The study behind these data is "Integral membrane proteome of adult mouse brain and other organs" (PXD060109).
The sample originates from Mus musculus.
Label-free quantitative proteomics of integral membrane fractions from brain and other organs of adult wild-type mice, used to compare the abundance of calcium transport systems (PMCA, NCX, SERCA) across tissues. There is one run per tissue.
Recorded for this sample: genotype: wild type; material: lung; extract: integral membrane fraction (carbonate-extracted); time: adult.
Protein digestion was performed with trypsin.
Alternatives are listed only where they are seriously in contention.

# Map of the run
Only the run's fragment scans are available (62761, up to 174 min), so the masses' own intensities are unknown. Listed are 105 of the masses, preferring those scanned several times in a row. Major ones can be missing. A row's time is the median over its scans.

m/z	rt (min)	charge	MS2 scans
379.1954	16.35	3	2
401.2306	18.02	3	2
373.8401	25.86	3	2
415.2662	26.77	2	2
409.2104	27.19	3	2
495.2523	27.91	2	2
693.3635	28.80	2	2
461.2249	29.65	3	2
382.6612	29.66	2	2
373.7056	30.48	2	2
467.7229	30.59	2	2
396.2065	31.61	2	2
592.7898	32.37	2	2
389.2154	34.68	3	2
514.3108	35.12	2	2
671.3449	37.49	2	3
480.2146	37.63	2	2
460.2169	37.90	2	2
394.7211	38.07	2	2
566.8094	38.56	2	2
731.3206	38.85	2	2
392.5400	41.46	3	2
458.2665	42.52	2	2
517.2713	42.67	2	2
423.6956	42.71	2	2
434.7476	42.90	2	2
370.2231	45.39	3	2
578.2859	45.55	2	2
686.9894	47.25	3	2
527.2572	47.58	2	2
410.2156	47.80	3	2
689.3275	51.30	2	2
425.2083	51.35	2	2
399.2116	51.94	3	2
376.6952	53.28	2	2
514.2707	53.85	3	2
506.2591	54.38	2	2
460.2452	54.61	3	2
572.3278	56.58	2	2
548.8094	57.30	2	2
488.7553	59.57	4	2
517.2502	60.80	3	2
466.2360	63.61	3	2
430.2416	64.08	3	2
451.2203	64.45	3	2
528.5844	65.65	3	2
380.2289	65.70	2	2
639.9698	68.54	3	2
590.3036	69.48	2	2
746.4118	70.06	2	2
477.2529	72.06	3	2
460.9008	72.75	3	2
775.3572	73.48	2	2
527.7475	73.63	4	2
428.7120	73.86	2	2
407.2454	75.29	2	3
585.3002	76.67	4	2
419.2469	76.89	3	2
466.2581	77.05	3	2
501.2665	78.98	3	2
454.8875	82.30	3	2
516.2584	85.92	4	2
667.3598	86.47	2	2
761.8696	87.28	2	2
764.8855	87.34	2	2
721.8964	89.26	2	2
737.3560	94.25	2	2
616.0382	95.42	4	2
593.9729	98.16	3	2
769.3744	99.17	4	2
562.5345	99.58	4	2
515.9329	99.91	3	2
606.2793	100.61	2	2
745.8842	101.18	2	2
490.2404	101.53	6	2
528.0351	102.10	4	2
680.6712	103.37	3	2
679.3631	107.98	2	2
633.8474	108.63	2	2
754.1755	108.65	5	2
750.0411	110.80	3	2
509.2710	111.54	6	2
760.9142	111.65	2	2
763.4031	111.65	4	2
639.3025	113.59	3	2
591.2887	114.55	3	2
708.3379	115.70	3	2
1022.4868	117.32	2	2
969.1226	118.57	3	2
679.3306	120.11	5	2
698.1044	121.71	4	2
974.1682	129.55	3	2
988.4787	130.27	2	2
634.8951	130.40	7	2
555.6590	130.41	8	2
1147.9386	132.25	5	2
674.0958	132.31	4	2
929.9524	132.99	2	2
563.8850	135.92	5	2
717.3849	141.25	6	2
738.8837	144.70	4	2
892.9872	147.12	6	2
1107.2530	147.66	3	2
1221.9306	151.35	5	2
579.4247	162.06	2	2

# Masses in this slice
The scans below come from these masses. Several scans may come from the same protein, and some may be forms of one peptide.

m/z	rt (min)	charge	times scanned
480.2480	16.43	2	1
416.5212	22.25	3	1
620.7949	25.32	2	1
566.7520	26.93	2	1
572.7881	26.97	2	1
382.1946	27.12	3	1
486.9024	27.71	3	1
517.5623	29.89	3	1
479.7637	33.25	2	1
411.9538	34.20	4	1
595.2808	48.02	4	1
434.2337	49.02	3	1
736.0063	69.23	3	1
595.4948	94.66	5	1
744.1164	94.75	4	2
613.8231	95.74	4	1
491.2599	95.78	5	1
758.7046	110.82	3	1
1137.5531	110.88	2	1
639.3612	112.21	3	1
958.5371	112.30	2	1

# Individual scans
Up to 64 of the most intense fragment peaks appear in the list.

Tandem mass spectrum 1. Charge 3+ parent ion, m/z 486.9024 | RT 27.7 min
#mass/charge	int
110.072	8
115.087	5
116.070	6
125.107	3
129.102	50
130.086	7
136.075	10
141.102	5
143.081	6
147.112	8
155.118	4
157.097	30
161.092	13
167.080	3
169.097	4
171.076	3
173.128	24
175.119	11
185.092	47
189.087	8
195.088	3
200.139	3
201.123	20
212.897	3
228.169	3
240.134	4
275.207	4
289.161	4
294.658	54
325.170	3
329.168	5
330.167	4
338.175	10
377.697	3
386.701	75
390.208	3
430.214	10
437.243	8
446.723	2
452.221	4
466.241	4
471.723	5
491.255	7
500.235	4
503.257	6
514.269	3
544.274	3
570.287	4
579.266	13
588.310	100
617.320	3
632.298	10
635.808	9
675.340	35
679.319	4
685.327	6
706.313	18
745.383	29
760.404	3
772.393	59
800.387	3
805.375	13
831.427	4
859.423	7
Fragment annotation: y1 175.119; y2 289.161; y6 706.313; y7 805.375; y8(2+) 471.723; y9(2+) 500.235; y11(2+) 579.266; y12(2+) 635.808; y13(2+) 679.319; b2 189.087; b2-H2O 171.076; a2 161.092; immonium H 110.072
Proposed peptides:
- TSLGTGHVSNSENR, probability 0.90

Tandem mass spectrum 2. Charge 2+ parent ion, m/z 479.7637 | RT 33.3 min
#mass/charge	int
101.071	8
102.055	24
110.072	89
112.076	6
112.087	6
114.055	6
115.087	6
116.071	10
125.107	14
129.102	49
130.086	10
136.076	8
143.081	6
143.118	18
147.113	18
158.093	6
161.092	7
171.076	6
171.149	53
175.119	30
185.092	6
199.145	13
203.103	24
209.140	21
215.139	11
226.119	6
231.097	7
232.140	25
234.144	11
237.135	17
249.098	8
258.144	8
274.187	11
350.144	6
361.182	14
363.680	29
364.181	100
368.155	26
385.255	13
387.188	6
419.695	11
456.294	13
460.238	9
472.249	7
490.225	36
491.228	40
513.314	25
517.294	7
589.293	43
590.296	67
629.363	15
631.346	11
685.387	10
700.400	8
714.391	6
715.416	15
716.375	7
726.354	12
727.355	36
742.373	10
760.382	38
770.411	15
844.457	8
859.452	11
Fragment annotation: y1 147.113; y4 517.294; y5 631.346; y6 760.382; y7 859.452; b2 199.145; y1-H2O 129.102; y1-NH3 130.086; y2-H2O 258.144; y3-NH3 387.188; y6-H2O 742.373; a2 171.149; immonium Q 101.071; immonium E 102.055
Proposed peptides:
- VVENLQEK, probability 0.99

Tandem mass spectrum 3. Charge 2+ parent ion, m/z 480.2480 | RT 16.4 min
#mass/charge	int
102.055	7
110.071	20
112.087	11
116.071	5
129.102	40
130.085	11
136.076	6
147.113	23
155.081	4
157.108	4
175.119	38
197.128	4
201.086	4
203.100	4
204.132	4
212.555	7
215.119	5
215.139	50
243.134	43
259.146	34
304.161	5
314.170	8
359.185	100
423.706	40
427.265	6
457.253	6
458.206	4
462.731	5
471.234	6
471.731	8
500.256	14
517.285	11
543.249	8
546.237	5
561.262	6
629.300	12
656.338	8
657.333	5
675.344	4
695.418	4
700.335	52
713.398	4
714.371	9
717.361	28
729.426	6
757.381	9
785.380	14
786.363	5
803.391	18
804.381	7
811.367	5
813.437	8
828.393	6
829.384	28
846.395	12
Fragment annotation: y1 175.119; y2 304.161; y4 517.285; y4(2+) 259.146; y6 717.361; y6(2+) 359.185; y7 846.395; y7(2+) 423.706; b2 243.134; b3 314.170; b6 656.338; b7 785.380; y1-H2O 157.108; y4-NH3 500.256; y5-NH3 629.300; y6-NH3 700.335; y7-H2O 828.393; y7-NH3 829.384; a2 215.139; a7 757.381; precursor-NH3(2+) 471.731; EA internal 201.086; immonium E 102.055; immonium R-NH3 112.087
Proposed peptides:
- IEAEGRER, probability 0.85

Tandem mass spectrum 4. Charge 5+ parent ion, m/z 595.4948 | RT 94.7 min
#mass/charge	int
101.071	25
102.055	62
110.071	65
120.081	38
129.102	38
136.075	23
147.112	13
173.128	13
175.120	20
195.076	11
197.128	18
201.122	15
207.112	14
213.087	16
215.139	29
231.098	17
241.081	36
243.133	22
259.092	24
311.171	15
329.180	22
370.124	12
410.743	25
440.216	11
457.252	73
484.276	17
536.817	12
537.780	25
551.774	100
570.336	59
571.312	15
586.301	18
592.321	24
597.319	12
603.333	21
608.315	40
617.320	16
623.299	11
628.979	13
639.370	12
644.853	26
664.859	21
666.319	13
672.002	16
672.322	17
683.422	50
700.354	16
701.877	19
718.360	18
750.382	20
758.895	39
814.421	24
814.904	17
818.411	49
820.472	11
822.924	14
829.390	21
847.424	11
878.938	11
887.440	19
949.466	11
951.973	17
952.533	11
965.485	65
Fragment annotation: y1 147.112; y4 603.333; y5 718.360; y8(2+) 536.817; y10(2+) 644.853; y11(2+) 701.877; y12(2+) 758.895; y13(2+) 822.924; y14(2+) 887.440; y15(2+) 951.973; b2 201.122; b3 329.180; b5 571.312; b6 700.354; b7 829.390; y1-H2O 129.102; y4-NH3 586.301; y9-H2O(2+) 592.321; y12-NH3(2+) 750.382; y13-NH3(2+) 814.421; y14-NH3(2+) 878.938; b3-H2O 311.171; a2 173.128; immonium Q 101.071; immonium E 102.055; immonium H 110.071; immonium Y 136.075
Proposed peptides:
- LSQLEEELEEEQNNSELLKDHYRK, probability 0.99

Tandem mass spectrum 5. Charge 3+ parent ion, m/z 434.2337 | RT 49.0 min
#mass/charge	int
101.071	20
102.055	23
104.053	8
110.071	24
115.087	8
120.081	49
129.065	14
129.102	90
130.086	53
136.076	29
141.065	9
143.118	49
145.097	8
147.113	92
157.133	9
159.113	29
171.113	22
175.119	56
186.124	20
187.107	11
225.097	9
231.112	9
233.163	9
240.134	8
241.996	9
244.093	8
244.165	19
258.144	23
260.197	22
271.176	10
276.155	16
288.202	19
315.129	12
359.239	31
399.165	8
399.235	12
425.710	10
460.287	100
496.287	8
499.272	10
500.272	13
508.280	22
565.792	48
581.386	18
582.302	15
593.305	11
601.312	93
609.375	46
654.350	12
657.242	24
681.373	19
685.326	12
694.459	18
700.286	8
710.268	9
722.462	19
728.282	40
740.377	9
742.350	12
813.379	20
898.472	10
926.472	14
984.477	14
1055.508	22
Fragment annotation: y1 147.113; y2 276.155; y8(2+) 508.280; y9(2+) 565.792; y10(2+) 601.312; b2 171.113; y1-H2O 129.102; y1-NH3 130.086; y4-NH3 500.272; y8-H2O(2+) 499.272; a2 143.118; a3 258.144; ADQ internal 315.129; immonium Q 101.071; immonium E 102.055
Proposed peptides:
- VADQVRDQLEK, probability 0.99

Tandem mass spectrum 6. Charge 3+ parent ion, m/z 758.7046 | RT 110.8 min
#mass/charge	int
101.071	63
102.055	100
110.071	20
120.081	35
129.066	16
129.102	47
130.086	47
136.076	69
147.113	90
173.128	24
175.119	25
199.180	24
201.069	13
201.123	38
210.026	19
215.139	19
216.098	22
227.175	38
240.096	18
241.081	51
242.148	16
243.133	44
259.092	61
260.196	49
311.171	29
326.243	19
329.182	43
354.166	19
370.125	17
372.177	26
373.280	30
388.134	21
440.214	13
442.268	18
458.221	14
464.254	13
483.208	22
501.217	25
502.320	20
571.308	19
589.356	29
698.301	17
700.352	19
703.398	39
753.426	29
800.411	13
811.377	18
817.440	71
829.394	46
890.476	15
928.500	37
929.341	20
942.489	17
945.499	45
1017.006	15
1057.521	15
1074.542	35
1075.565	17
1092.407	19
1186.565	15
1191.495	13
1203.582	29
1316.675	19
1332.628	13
Compared with scan 4, this peptide measures about 699.35 Da lighter. The peaks in common include scan 4's b2, b3, b5, b6, b7 and y1.
Fragment annotation: y1 147.113; y2 260.196; y3 373.280; y4 502.320; y5 589.356; y6 703.398; y7 817.440; y8 945.499; y9 1074.542; y10 1203.582; y11 1332.628; b2 201.123; b3 329.182; b4 442.268; b5 571.308; b6 700.352; b7 829.394; y1-H2O 129.102; y1-NH3 130.086; y7-NH3 800.411; y9-NH3 1057.521; y10-NH3 1186.565; b3-H2O 311.171; b7-H2O 811.377; a2 173.128; LL-CO internal 199.180; LE-CO internal 215.139; SQ internal 216.098; LL internal 227.175; EE-H2O internal 241.081; QL internal 242.148; LE internal 243.133; EE internal 259.092; LEE-H2O internal 354.166; EEE-H2O internal 370.125; LEE internal 372.177; EEE internal 388.134; SQLE internal 458.221; LEEE internal 501.217; immonium Q 101.071; immonium E 102.055
Proposed peptides:
- LSQLEEELEEEQNNSELLK, probability 0.99

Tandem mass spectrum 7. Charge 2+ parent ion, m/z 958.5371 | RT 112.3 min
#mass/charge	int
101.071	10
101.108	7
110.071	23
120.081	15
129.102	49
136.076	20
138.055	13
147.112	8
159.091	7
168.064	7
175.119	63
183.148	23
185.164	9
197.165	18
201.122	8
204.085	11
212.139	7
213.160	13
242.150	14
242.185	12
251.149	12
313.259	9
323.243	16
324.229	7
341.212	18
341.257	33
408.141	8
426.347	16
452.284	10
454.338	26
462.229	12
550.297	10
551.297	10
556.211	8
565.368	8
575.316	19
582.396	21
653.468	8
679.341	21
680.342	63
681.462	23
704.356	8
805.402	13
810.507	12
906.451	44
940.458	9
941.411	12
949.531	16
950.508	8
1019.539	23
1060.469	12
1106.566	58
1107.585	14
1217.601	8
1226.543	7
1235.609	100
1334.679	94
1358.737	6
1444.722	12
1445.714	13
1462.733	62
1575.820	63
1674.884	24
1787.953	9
Fragment annotation: y1 175.119; y4 462.229; y5 575.316; y6 704.356; y7 805.402; y8 906.451; y9 1019.539; y10 1106.566; y11 1235.609; y12 1334.679; y13 1462.733; y14 1575.820; y15 1674.884; y16 1787.953; b2 242.185; b3 341.257; b4 454.338; b5 582.396; b6 681.462; b7 810.507; y11-H2O 1217.601; y13-H2O 1444.722; y13-NH3 1445.714; b3-H2O 323.243; b3-NH3 324.229; b5-NH3 565.368; a1 101.108; a3 313.259; a6 653.468; precursor-H2O(2+) 949.531; LV-CO internal 185.164; SL internal 201.122; LV internal 213.160; LQ internal 242.150; immonium Q 101.071
Proposed peptides:
- KLVLQVESLTTELSAER, probability 0.99

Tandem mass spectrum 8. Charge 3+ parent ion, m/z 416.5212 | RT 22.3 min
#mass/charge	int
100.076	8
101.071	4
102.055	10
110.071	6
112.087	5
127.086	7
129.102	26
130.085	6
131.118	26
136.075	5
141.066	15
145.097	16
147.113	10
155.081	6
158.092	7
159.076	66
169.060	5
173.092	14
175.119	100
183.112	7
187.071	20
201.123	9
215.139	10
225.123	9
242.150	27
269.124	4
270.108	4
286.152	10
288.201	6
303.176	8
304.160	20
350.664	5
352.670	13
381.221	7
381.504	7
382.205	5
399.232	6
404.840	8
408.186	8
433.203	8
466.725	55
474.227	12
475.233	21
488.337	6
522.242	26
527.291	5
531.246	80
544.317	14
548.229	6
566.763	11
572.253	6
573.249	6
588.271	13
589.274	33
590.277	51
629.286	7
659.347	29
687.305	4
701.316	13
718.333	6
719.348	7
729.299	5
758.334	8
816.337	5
Fragment annotation: y1 175.119; y2 304.160; y3 433.203; y4 548.229; y5(2+) 352.670; y7(2+) 466.725; y8(2+) 531.246; y9(2+) 566.763; b2 187.071; b6(2+) 350.664; y1-NH3 158.092; y2-H2O 286.152; y5-NH3 687.305; y6-NH3 816.337; y8-H2O(2+) 522.242; b2-H2O 169.060; a2 159.076; immonium E 102.055; immonium R-NH3 112.087
Proposed peptides:
- DAEVERDEER, probability 0.99

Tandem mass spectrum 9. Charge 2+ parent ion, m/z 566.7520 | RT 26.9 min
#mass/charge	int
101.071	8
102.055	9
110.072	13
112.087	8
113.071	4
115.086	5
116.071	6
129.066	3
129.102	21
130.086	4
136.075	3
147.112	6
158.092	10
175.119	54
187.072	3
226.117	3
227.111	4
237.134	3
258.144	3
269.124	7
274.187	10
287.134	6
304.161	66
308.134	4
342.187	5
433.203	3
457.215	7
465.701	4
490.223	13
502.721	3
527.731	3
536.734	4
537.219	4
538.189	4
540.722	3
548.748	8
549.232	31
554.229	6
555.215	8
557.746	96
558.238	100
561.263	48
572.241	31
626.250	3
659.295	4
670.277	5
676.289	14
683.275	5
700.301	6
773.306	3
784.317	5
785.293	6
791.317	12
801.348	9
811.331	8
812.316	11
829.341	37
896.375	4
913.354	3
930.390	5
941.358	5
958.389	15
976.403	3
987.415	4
Fragment annotation: y1 175.119; y2 304.161; y3 433.203; y4 490.223; y5 561.263; y6 676.289; y7 791.317; y9(2+) 502.721; b3 342.187; b4 457.215; b5 572.241; b7 700.301; b8 829.341; b9 958.389; y2-NH3 287.134; y7-H2O 773.306; y8-NH3 930.390; y8-NH3(2+) 465.701; y9-NH3 987.415; b5-H2O 554.229; b5-NH3 555.215; b6-NH3 626.250; b7-NH3 683.275; b8-H2O 811.331; b8-NH3 812.316; b9-NH3 941.358; a1 101.071; a2 158.092; a8 801.348; precursor-H2O(2+) 557.746; precursor-NH3(2+) 558.238; AG internal 129.066; DA internal 187.072; immonium E 102.055; immonium R-NH3 112.087
Proposed peptides:
- QGRDDAGEER, probability 0.99

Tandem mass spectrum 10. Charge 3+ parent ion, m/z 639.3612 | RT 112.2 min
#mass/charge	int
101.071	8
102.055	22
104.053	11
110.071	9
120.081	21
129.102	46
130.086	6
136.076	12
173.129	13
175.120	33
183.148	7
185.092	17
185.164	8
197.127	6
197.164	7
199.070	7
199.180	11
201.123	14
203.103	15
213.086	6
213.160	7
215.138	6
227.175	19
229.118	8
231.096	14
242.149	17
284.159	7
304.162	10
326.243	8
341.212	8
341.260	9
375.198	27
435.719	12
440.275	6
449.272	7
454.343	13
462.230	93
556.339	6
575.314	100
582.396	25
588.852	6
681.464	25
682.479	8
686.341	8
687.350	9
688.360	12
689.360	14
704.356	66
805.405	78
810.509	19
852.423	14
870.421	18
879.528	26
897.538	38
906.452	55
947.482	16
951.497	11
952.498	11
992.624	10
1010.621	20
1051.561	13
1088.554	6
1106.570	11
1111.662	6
The same neutral mass as scan 7, at another charge and at about the same time. Shared peaks include scan 7's b7, y1, y4, y5, y6, y7, y8 and y10.
Fragment annotation: y1 175.120; y2 304.162; y3 375.198; y4 462.230; y5 575.314; y6 704.356; y7 805.405; y8 906.452; y10 1106.570; b4 454.343; b5 582.396; b6 681.464; b7 810.509; b8 897.538; b8(2+) 449.272; b9 1010.621; b10 1111.662; b10(2+) 556.339; y6-H2O 686.341; y10-H2O 1088.554; b8-H2O 879.528; SL-CO internal 173.129; TT-H2O internal 185.092; LV-CO internal 185.164; LT-H2O internal 197.127; SL internal 201.123; TT internal 203.103; TE-H2O internal 213.086; LV internal 213.160; LT internal 215.138; VE internal 229.118; TE internal 231.096; LQ internal 242.149; LVL internal 326.243; immonium Q 101.071; immonium E 102.055
Proposed peptides:
- KLVLQVESLTTELSAER, probability 0.99

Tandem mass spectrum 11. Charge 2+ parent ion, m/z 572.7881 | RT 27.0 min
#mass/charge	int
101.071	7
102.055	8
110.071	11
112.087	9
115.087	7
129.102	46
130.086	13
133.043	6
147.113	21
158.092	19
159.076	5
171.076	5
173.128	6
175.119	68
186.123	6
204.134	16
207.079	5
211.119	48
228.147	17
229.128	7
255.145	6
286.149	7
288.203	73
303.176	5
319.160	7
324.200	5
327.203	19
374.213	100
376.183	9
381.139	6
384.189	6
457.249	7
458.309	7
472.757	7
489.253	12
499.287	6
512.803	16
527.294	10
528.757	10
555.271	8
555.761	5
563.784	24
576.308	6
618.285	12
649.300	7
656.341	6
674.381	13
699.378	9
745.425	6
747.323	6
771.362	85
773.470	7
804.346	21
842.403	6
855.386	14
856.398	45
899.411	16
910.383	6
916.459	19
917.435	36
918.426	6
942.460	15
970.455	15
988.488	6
Fragment annotation: y1 175.119; y3 303.176; y4 374.213; y6 618.285; y7 747.323; y8 804.346; y9 917.435; b2 228.147; b5 527.294; b6 656.341; b7 771.362; b8 842.403; b9 899.411; b10 970.455; y1-NH3 158.092; y2-NH3 229.128; y3-NH3 286.149; y10-NH3(2+) 528.757; b2-NH3 211.119; b3-NH3 324.200; b5-H2O(2+) 255.145; a10 942.460; precursor-H2O(2+) 563.784; immonium E 102.055; immonium R-NH3 112.087
Proposed peptides:
- ARLGEEDAGAR, probability 0.99

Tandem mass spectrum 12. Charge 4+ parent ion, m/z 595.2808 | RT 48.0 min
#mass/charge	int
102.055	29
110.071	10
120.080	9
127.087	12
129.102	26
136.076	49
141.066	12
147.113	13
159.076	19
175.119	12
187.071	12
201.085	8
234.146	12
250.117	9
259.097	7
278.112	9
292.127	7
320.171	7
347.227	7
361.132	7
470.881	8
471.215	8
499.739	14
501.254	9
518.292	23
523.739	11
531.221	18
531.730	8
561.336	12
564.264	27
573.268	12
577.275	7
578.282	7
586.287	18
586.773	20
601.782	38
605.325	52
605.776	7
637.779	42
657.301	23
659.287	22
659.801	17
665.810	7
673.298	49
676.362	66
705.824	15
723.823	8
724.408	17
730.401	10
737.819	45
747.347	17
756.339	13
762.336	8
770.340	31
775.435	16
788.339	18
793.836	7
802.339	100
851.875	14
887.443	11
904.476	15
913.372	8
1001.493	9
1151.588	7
Fragment annotation: y1 147.113; y2 234.146; y3 347.227; y5 518.292; y6 605.325; y7 676.362; y8 775.435; y9 904.476; b8(2+) 499.739; b9(2+) 564.264; b10(2+) 637.779; b11(2+) 673.298; b12(2+) 737.819; b13(2+) 802.339; b14(2+) 851.875; y1-H2O 129.102; y9-NH3 887.443; AS-H2O internal 141.066; AS internal 159.076; AE internal 201.085; immonium E 102.055
Proposed peptides:
- RQAQQDRDEM[+15.9949]AEEVASGNLSK, probability 0.99

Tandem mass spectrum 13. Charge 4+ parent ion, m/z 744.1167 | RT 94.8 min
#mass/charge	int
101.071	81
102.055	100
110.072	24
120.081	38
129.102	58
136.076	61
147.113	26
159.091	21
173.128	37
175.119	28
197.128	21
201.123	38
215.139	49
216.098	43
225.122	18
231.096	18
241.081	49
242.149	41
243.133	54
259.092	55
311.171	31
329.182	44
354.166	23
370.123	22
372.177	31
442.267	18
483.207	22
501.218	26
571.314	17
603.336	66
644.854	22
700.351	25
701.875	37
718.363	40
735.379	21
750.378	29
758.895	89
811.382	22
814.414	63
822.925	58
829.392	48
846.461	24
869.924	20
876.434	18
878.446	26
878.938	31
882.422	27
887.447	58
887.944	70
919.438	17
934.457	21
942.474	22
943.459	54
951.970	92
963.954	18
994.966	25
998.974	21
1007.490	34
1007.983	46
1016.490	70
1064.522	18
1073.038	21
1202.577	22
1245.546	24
Same neutral mass as scan 4, in a different charge state and at about the same time. Shared peaks include that scan's y4, y5, y10(2+), y11(2+), y12(2+), y13(2+), y14(2+) and y15(2+).
Fragment annotation: y1 147.113; y4 603.336; y5 718.363; y6 846.461; y10(2+) 644.854; y11(2+) 701.875; y12(2+) 758.895; y13(2+) 822.925; y14(2+) 887.447; y15(2+) 951.970; y16(2+) 1016.490; y17(2+) 1073.038; y21(3+) 882.422; b2 201.123; b3 329.182; b4 442.267; b5 571.314; b6 700.351; b7 829.392; b8 942.474; y1-H2O 129.102; y12-NH3(2+) 750.378; y13-NH3(2+) 814.414; y14-H2O(2+) 878.446; y14-NH3(2+) 878.938; y15-NH3(2+) 943.459; y16-H2O(2+) 1007.490; y16-NH3(2+) 1007.983; y17-NH3(2+) 1064.522; b3-H2O 311.171; b7-H2O 811.382; a2 173.128; LE-CO internal 215.139; SQ internal 216.098; LE-H2O internal 225.122; EE-CO internal 231.096; EE-H2O internal 241.081; QL internal 242.149; LE internal 243.133; EE internal 259.092; LEE-H2O internal 354.166; LEE internal 372.177; LEEE internal 501.218; immonium Q 101.071; immonium E 102.055; immonium H 110.072; immonium Y 136.076; y14(2+) 13C 887.944
Proposed peptides:
- LSQLEEELEEEQNNSELLKDHYRK, probability 0.99

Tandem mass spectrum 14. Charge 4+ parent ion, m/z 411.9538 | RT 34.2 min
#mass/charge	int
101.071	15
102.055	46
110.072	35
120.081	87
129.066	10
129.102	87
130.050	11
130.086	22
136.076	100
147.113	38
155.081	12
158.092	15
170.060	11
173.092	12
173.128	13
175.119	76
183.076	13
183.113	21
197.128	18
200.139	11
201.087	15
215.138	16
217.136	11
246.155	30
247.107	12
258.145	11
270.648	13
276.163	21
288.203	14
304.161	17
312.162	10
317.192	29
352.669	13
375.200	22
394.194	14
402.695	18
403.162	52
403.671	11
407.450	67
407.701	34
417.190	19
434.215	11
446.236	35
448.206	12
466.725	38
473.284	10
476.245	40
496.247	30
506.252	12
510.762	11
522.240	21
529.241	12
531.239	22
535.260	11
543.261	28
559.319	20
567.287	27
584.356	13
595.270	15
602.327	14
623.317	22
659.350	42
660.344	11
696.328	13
Relative to scan 8, this peptide measures about 397.24 Da heavier. Recurring here: scan 8's y1, y2, y5(2+) and y7(2+).
Fragment annotation: y1 175.119; y2 304.161; y5(2+) 352.669; y6(2+) 417.190; y7(2+) 466.725; y12(3+) 506.252; y1-NH3 158.092; y8-H2O(2+) 522.240; b4-NH3 496.247; b5-NH3 567.287; b6-NH3 696.328; a1 101.071; precursor-H2O(4+) 407.450; precursor-NH3(4+) 407.701; immonium E 102.055
Proposed peptides:
- QLRDAEVERDEER, probability 0.99

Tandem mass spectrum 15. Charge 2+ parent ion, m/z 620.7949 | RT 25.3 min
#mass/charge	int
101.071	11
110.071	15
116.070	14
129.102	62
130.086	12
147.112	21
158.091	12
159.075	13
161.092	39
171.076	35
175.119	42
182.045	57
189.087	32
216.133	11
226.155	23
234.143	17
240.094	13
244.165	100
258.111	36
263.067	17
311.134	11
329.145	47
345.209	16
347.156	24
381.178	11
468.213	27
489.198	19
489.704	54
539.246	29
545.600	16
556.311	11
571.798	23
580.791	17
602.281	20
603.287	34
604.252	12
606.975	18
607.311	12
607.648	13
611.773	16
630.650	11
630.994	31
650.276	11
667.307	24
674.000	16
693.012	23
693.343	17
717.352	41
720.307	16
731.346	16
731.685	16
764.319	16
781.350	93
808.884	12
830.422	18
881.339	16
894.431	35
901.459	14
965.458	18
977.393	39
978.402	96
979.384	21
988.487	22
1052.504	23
Fragment annotation: y1 147.112; y2 234.143; y3 381.178; y4 468.213; y5 539.246; y6 667.307; y7 781.350; y8 894.431; y9 965.458; y10 1052.504; b2 189.087; b4 347.156; y1-H2O 129.102; y1-NH3 130.086; y2-H2O 216.133; y6-NH3 650.276; y7-CH4SO 717.352; y7-NH3 764.319; b2-H2O 171.076; b3-H2O 258.111; b4-H2O 329.145; a2 161.092; immonium Q 101.071
Proposed peptides:
- TSSAINQASM[+15.9949]SK, probability 0.99

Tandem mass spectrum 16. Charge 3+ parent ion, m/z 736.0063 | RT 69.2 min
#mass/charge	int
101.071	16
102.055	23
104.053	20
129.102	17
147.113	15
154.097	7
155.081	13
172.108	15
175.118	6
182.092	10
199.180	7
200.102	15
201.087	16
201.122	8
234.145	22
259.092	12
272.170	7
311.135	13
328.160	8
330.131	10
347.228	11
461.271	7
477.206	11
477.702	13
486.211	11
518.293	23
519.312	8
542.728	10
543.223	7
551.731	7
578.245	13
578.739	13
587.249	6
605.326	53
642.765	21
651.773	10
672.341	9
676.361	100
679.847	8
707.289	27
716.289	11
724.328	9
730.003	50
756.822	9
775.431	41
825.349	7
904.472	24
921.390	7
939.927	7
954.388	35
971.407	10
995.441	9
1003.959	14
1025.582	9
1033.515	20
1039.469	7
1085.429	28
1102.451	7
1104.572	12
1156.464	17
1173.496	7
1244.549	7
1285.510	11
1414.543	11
Relative to scan 12, the neutral mass is about 172.10 Da lighter. Recurring here: that scan's y1, y2, y3, y5, y6, y7, y8 and y9. Shifted by that mass, divided by the ion's charge: that scan's b10(2+) to 551.731 (b9(2+) here), b11(2+) to 587.249 (b10(2+) here), b12(2+) to 651.773 (b11(2+) here), b13(2+) to 716.289 (b12(2+) here).
Fragment annotation: y1 147.113; y2 234.145; y3 347.228; y4 461.271; y5 518.293; y6 605.326; y7 676.361; y8 775.431; y9 904.472; y10 1033.515; y17(2+) 939.927; y18(2+) 1003.959; y19(2+) 1039.469; b2 200.102; b3 328.160; b8 971.407; b8(2+) 486.211; b9 1102.451; b9(2+) 551.731; b10 1173.496; b10(2+) 587.249; b11(2+) 651.773; b12(2+) 716.289; y1-H2O 129.102; y18-NH3(2+) 995.441; b2-H2O 182.092; b3-NH3 311.135; b7-NH3 825.349; b8-NH3 954.388; b8-H2O(2+) 477.206; b8-NH3(2+) 477.702; b9-NH3 1085.429; b9-H2O(2+) 542.728; b9-NH3(2+) 543.223; b10-NH3 1156.464; b10-H2O(2+) 578.245; b10-NH3(2+) 578.739; b11-NH3 1285.510; b11-H2O(2+) 642.765; b12-NH3 1414.543; b12-H2O(2+) 707.289; b13-H2O(2+) 756.822; b17-H2O(2+) 921.390; a1 101.071; a2 172.108; precursor-H2O(3+) 730.003; AE internal 201.087; LS internal 201.122; EE internal 259.092; AEE internal 330.131; immonium E 102.055; immonium M 104.053
Proposed peptides:
- QAQQDRDEMAEEVASGNLSK, probability 0.99

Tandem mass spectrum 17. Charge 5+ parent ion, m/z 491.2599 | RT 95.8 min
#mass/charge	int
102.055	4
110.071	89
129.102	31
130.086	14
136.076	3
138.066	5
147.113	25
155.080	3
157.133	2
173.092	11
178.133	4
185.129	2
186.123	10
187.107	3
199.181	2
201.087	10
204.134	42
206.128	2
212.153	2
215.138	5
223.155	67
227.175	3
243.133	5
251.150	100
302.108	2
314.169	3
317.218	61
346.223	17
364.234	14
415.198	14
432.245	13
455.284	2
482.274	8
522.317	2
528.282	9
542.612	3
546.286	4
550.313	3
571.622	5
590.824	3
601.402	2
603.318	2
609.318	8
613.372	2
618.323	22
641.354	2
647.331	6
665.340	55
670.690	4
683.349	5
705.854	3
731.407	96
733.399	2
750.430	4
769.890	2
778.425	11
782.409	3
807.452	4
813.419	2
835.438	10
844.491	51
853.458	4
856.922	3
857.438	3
Fragment annotation: y4 546.286; y5 683.349; y6 782.409; y10(2+) 590.824; y12(2+) 705.854; y13(2+) 769.890; y14(2+) 813.419; y14(3+) 542.612; y15(2+) 856.922; y15(3+) 571.622; y16(3+) 609.318; y18(3+) 670.690; b2 201.087; b3 314.169; y4-H2O 528.282; y5-H2O 665.340; a2 173.092; immonium E 102.055; immonium H 110.071
Proposed peptides:
- AELEALLSSKDDVGKNVHELER, probability 0.99
Probable co-eluting peptide: HLLWDLGK (2+), giving y1 147.113; y2 204.134; b2 251.150; y3 317.218; b3 364.234; y4 432.245; b4 550.313; y5 618.323; y6 731.407; b6 778.425; b7 835.438; y7 844.491

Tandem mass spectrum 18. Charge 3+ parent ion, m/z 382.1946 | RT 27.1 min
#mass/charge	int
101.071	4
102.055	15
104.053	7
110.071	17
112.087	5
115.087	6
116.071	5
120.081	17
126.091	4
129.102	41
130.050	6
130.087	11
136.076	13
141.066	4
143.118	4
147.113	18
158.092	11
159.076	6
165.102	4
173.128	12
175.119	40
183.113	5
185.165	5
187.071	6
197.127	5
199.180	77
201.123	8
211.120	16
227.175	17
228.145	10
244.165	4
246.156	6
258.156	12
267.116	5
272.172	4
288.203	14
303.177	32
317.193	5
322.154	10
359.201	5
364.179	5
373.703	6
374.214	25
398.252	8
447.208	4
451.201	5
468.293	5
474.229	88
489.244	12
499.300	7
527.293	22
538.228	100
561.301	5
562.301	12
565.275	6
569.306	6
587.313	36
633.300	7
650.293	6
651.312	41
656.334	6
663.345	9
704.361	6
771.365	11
Same neutral mass as scan 11, in a different charge state and at about the same time. Shared peaks include scan 11's b2, b5, b6, b7, y1, y3 and y4.
Fragment annotation: y1 175.119; y2 246.156; y3 303.177; y4 374.214; y5 489.244; b2 228.145; b4 398.252; b5 527.293; b6 656.334; b7 771.365; y1-NH3 158.092; b2-NH3 211.120; a5 499.300; immonium E 102.055; immonium R-NH3 112.087
Proposed peptides:
- ARLGEEDAGAR, probability 0.99

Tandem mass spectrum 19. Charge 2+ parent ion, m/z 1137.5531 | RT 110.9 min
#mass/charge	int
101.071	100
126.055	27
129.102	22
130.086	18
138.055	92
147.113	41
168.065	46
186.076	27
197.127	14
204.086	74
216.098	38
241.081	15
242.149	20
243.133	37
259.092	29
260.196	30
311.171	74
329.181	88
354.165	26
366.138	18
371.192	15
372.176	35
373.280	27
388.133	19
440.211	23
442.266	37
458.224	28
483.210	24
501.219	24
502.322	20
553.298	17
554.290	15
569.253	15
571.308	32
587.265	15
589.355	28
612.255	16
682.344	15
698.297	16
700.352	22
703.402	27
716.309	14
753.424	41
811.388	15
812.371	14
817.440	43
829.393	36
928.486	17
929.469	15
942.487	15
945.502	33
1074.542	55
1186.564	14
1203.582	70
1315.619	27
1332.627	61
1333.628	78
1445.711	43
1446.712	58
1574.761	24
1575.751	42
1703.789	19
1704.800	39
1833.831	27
Same neutral mass as scan 6, in a different charge state and at about the same time. Recurring here: that scan's y4, y5, y6, y7, y8, y9, y10 and y11.
Fragment annotation: y1 147.113; y2 260.196; y3 373.280; y4 502.322; y5 589.355; y6 703.402; y7 817.440; y8 945.502; y9 1074.542; y10 1203.582; y11 1332.627; y12 1445.711; y13 1574.761; y14 1703.789; b3 329.181; b4 442.266; b5 571.308; b6 700.352; b7 829.393; b8 942.487; y1-H2O 129.102; y1-NH3 130.086; y10-NH3 1186.564; b3-H2O 311.171; b5-H2O 553.298; b6-H2O 682.344; b7-H2O 811.388; b7-NH3 812.371; SQ internal 216.098; EE-H2O internal 241.081; QL internal 242.149; LE internal 243.133; EE internal 259.092; LEE-H2O internal 354.165; QLE internal 371.192; LEE internal 372.176; EEE internal 388.133; SQLE internal 458.224; LEEE internal 501.219; immonium Q 101.071; y11 13C 1333.628; y12 13C 1446.712; y14 13C 1704.800
Proposed peptides:
- LSQLEEELEEEQNNSELLK, probability 0.99

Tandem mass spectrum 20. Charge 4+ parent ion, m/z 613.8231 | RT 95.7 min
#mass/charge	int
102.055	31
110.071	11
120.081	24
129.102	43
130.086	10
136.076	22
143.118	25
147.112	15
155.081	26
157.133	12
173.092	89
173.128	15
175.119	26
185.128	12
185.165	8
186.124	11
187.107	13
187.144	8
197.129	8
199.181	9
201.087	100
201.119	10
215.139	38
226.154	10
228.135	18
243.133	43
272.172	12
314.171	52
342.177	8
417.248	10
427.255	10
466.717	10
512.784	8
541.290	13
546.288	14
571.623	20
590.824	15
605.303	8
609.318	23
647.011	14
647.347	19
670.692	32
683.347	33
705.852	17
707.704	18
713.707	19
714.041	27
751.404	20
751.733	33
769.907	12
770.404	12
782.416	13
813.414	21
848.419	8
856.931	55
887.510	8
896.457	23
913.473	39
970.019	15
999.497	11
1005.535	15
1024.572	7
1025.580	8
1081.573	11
The same neutral mass as scan 17, at another charge and at about the same time. The peaks in common include scan 17's y10(2+), y12(2+), y13(2+), y14(2+), y15(2+), y15(3+), y16(3+) and y18(3+).
Fragment annotation: y1 175.119; y3 417.248; y4 546.288; y5 683.347; y5(2+) 342.177; y6 782.416; y7 896.457; y8(2+) 512.784; y9 1081.573; y9(2+) 541.290; y10(2+) 590.824; y12(2+) 705.852; y13(2+) 769.907; y14(2+) 813.414; y15(2+) 856.931; y15(3+) 571.623; y16(2+) 913.473; y16(3+) 609.318; y17(2+) 970.019; y17(3+) 647.011; y18(2+) 1005.535; y18(3+) 670.692; y19(3+) 713.707; y20(3+) 751.404; b2 201.087; b3 314.171; y15-NH3(2+) 848.419; b15-NH3(2+) 770.404; a2 173.092; AL-CO internal 157.133; AL internal 185.128; GK internal 186.124; EL-CO internal 215.139; EL internal 243.133; LEAL internal 427.255; immonium E 102.055; immonium H 110.071; y17(3+) 13C 647.347; y19(3+) 13C 714.041; y20(3+) 13C 751.733
Proposed peptides:
- AELEALLSSKDDVGKNVHELER, probability 0.99

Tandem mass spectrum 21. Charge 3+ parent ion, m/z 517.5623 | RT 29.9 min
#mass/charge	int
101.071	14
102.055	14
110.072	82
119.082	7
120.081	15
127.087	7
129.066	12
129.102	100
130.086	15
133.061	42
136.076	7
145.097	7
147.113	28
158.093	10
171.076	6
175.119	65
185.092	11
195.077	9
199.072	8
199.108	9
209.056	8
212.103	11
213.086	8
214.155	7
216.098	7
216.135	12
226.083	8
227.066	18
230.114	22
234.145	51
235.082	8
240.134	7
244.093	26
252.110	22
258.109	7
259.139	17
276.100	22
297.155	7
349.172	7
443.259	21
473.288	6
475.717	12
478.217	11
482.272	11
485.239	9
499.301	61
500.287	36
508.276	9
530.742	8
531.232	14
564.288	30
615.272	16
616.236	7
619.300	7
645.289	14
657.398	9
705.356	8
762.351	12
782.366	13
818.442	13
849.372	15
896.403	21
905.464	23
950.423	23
Fragment annotation: y1 147.113; y2 234.145; y3 349.172; y4 478.217; y5 615.272; y6 762.351; y7 849.372; y8 950.423; y8(2+) 475.717; b2 244.093; y1-H2O 129.102; y1-NH3 130.086; y2-H2O 216.135; y9-H2O(2+) 530.742; y9-NH3(2+) 531.232; y11-H2O(2+) 645.289; b2-H2O 226.083; b2-NH3 227.066; a2 216.098; immonium Q 101.071; immonium E 102.055; immonium H 110.072; immonium F 120.081
Proposed peptides:
- DQQTQTSFHEDSK, probability 0.99

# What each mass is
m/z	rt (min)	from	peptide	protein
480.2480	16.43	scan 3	IEAEGRER	Myh14
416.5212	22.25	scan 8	DAEVERDEER	Myh14
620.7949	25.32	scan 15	TSSAINQASM[+15.9949]SK	Jcad
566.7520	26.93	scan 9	QGRDDAGEER	Myh14
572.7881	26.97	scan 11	ARLGEEDAGAR	Myh14
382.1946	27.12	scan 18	ARLGEEDAGAR	Myh14
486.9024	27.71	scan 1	TSLGTGHVSNSENR	Jcad
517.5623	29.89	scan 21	DQQTQTSFHEDSK	Jcad
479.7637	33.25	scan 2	VVENLQEK	Jcad
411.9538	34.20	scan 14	QLRDAEVERDEER	Myh14
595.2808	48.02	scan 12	RQAQQDRDEM[+15.9949]AEEVASGNLSK	Myh14
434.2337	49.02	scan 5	VADQVRDQLEK	Myh14
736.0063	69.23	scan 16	QAQQDRDEMAEEVASGNLSK	Myh14
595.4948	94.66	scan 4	LSQLEEELEEEQNNSELLKDHYRK	Myh14
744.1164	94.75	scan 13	LSQLEEELEEEQNNSELLKDHYRK	Myh14
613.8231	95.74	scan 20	AELEALLSSKDDVGKNVHELER	Myh14
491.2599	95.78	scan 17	AELEALLSSKDDVGKNVHELER	Myh14
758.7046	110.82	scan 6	LSQLEEELEEEQNNSELLK	Myh14
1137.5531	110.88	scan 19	LSQLEEELEEEQNNSELLK	Myh14
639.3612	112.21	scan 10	KLVLQVESLTTELSAER	Myh14
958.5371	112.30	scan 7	KLVLQVESLTTELSAER	Myh14

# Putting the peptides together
- Scans 1, 2, 15 and 21: 4 peptides of Junctional cadherin 5-associated protein (Jcad, Q5DTX6). These scans cover residues 59-72, 687-699, 766-777 and 1206-1213 of its 1320 residues.
- Scans 3, 4, 5, 6, 7, 8, 9, 10, 11, 12, 13, 14, 16, 17, 18, 19 and 20: 12 peptides of Myosin-14 (Myh14, Q6URW6). These scans cover residues 1495-1502, 1532-1553, 1602-1611, 1618-1630, 1725-1745, 1759-1798, 1820-1830 and 1885-1895 of its 2000 residues.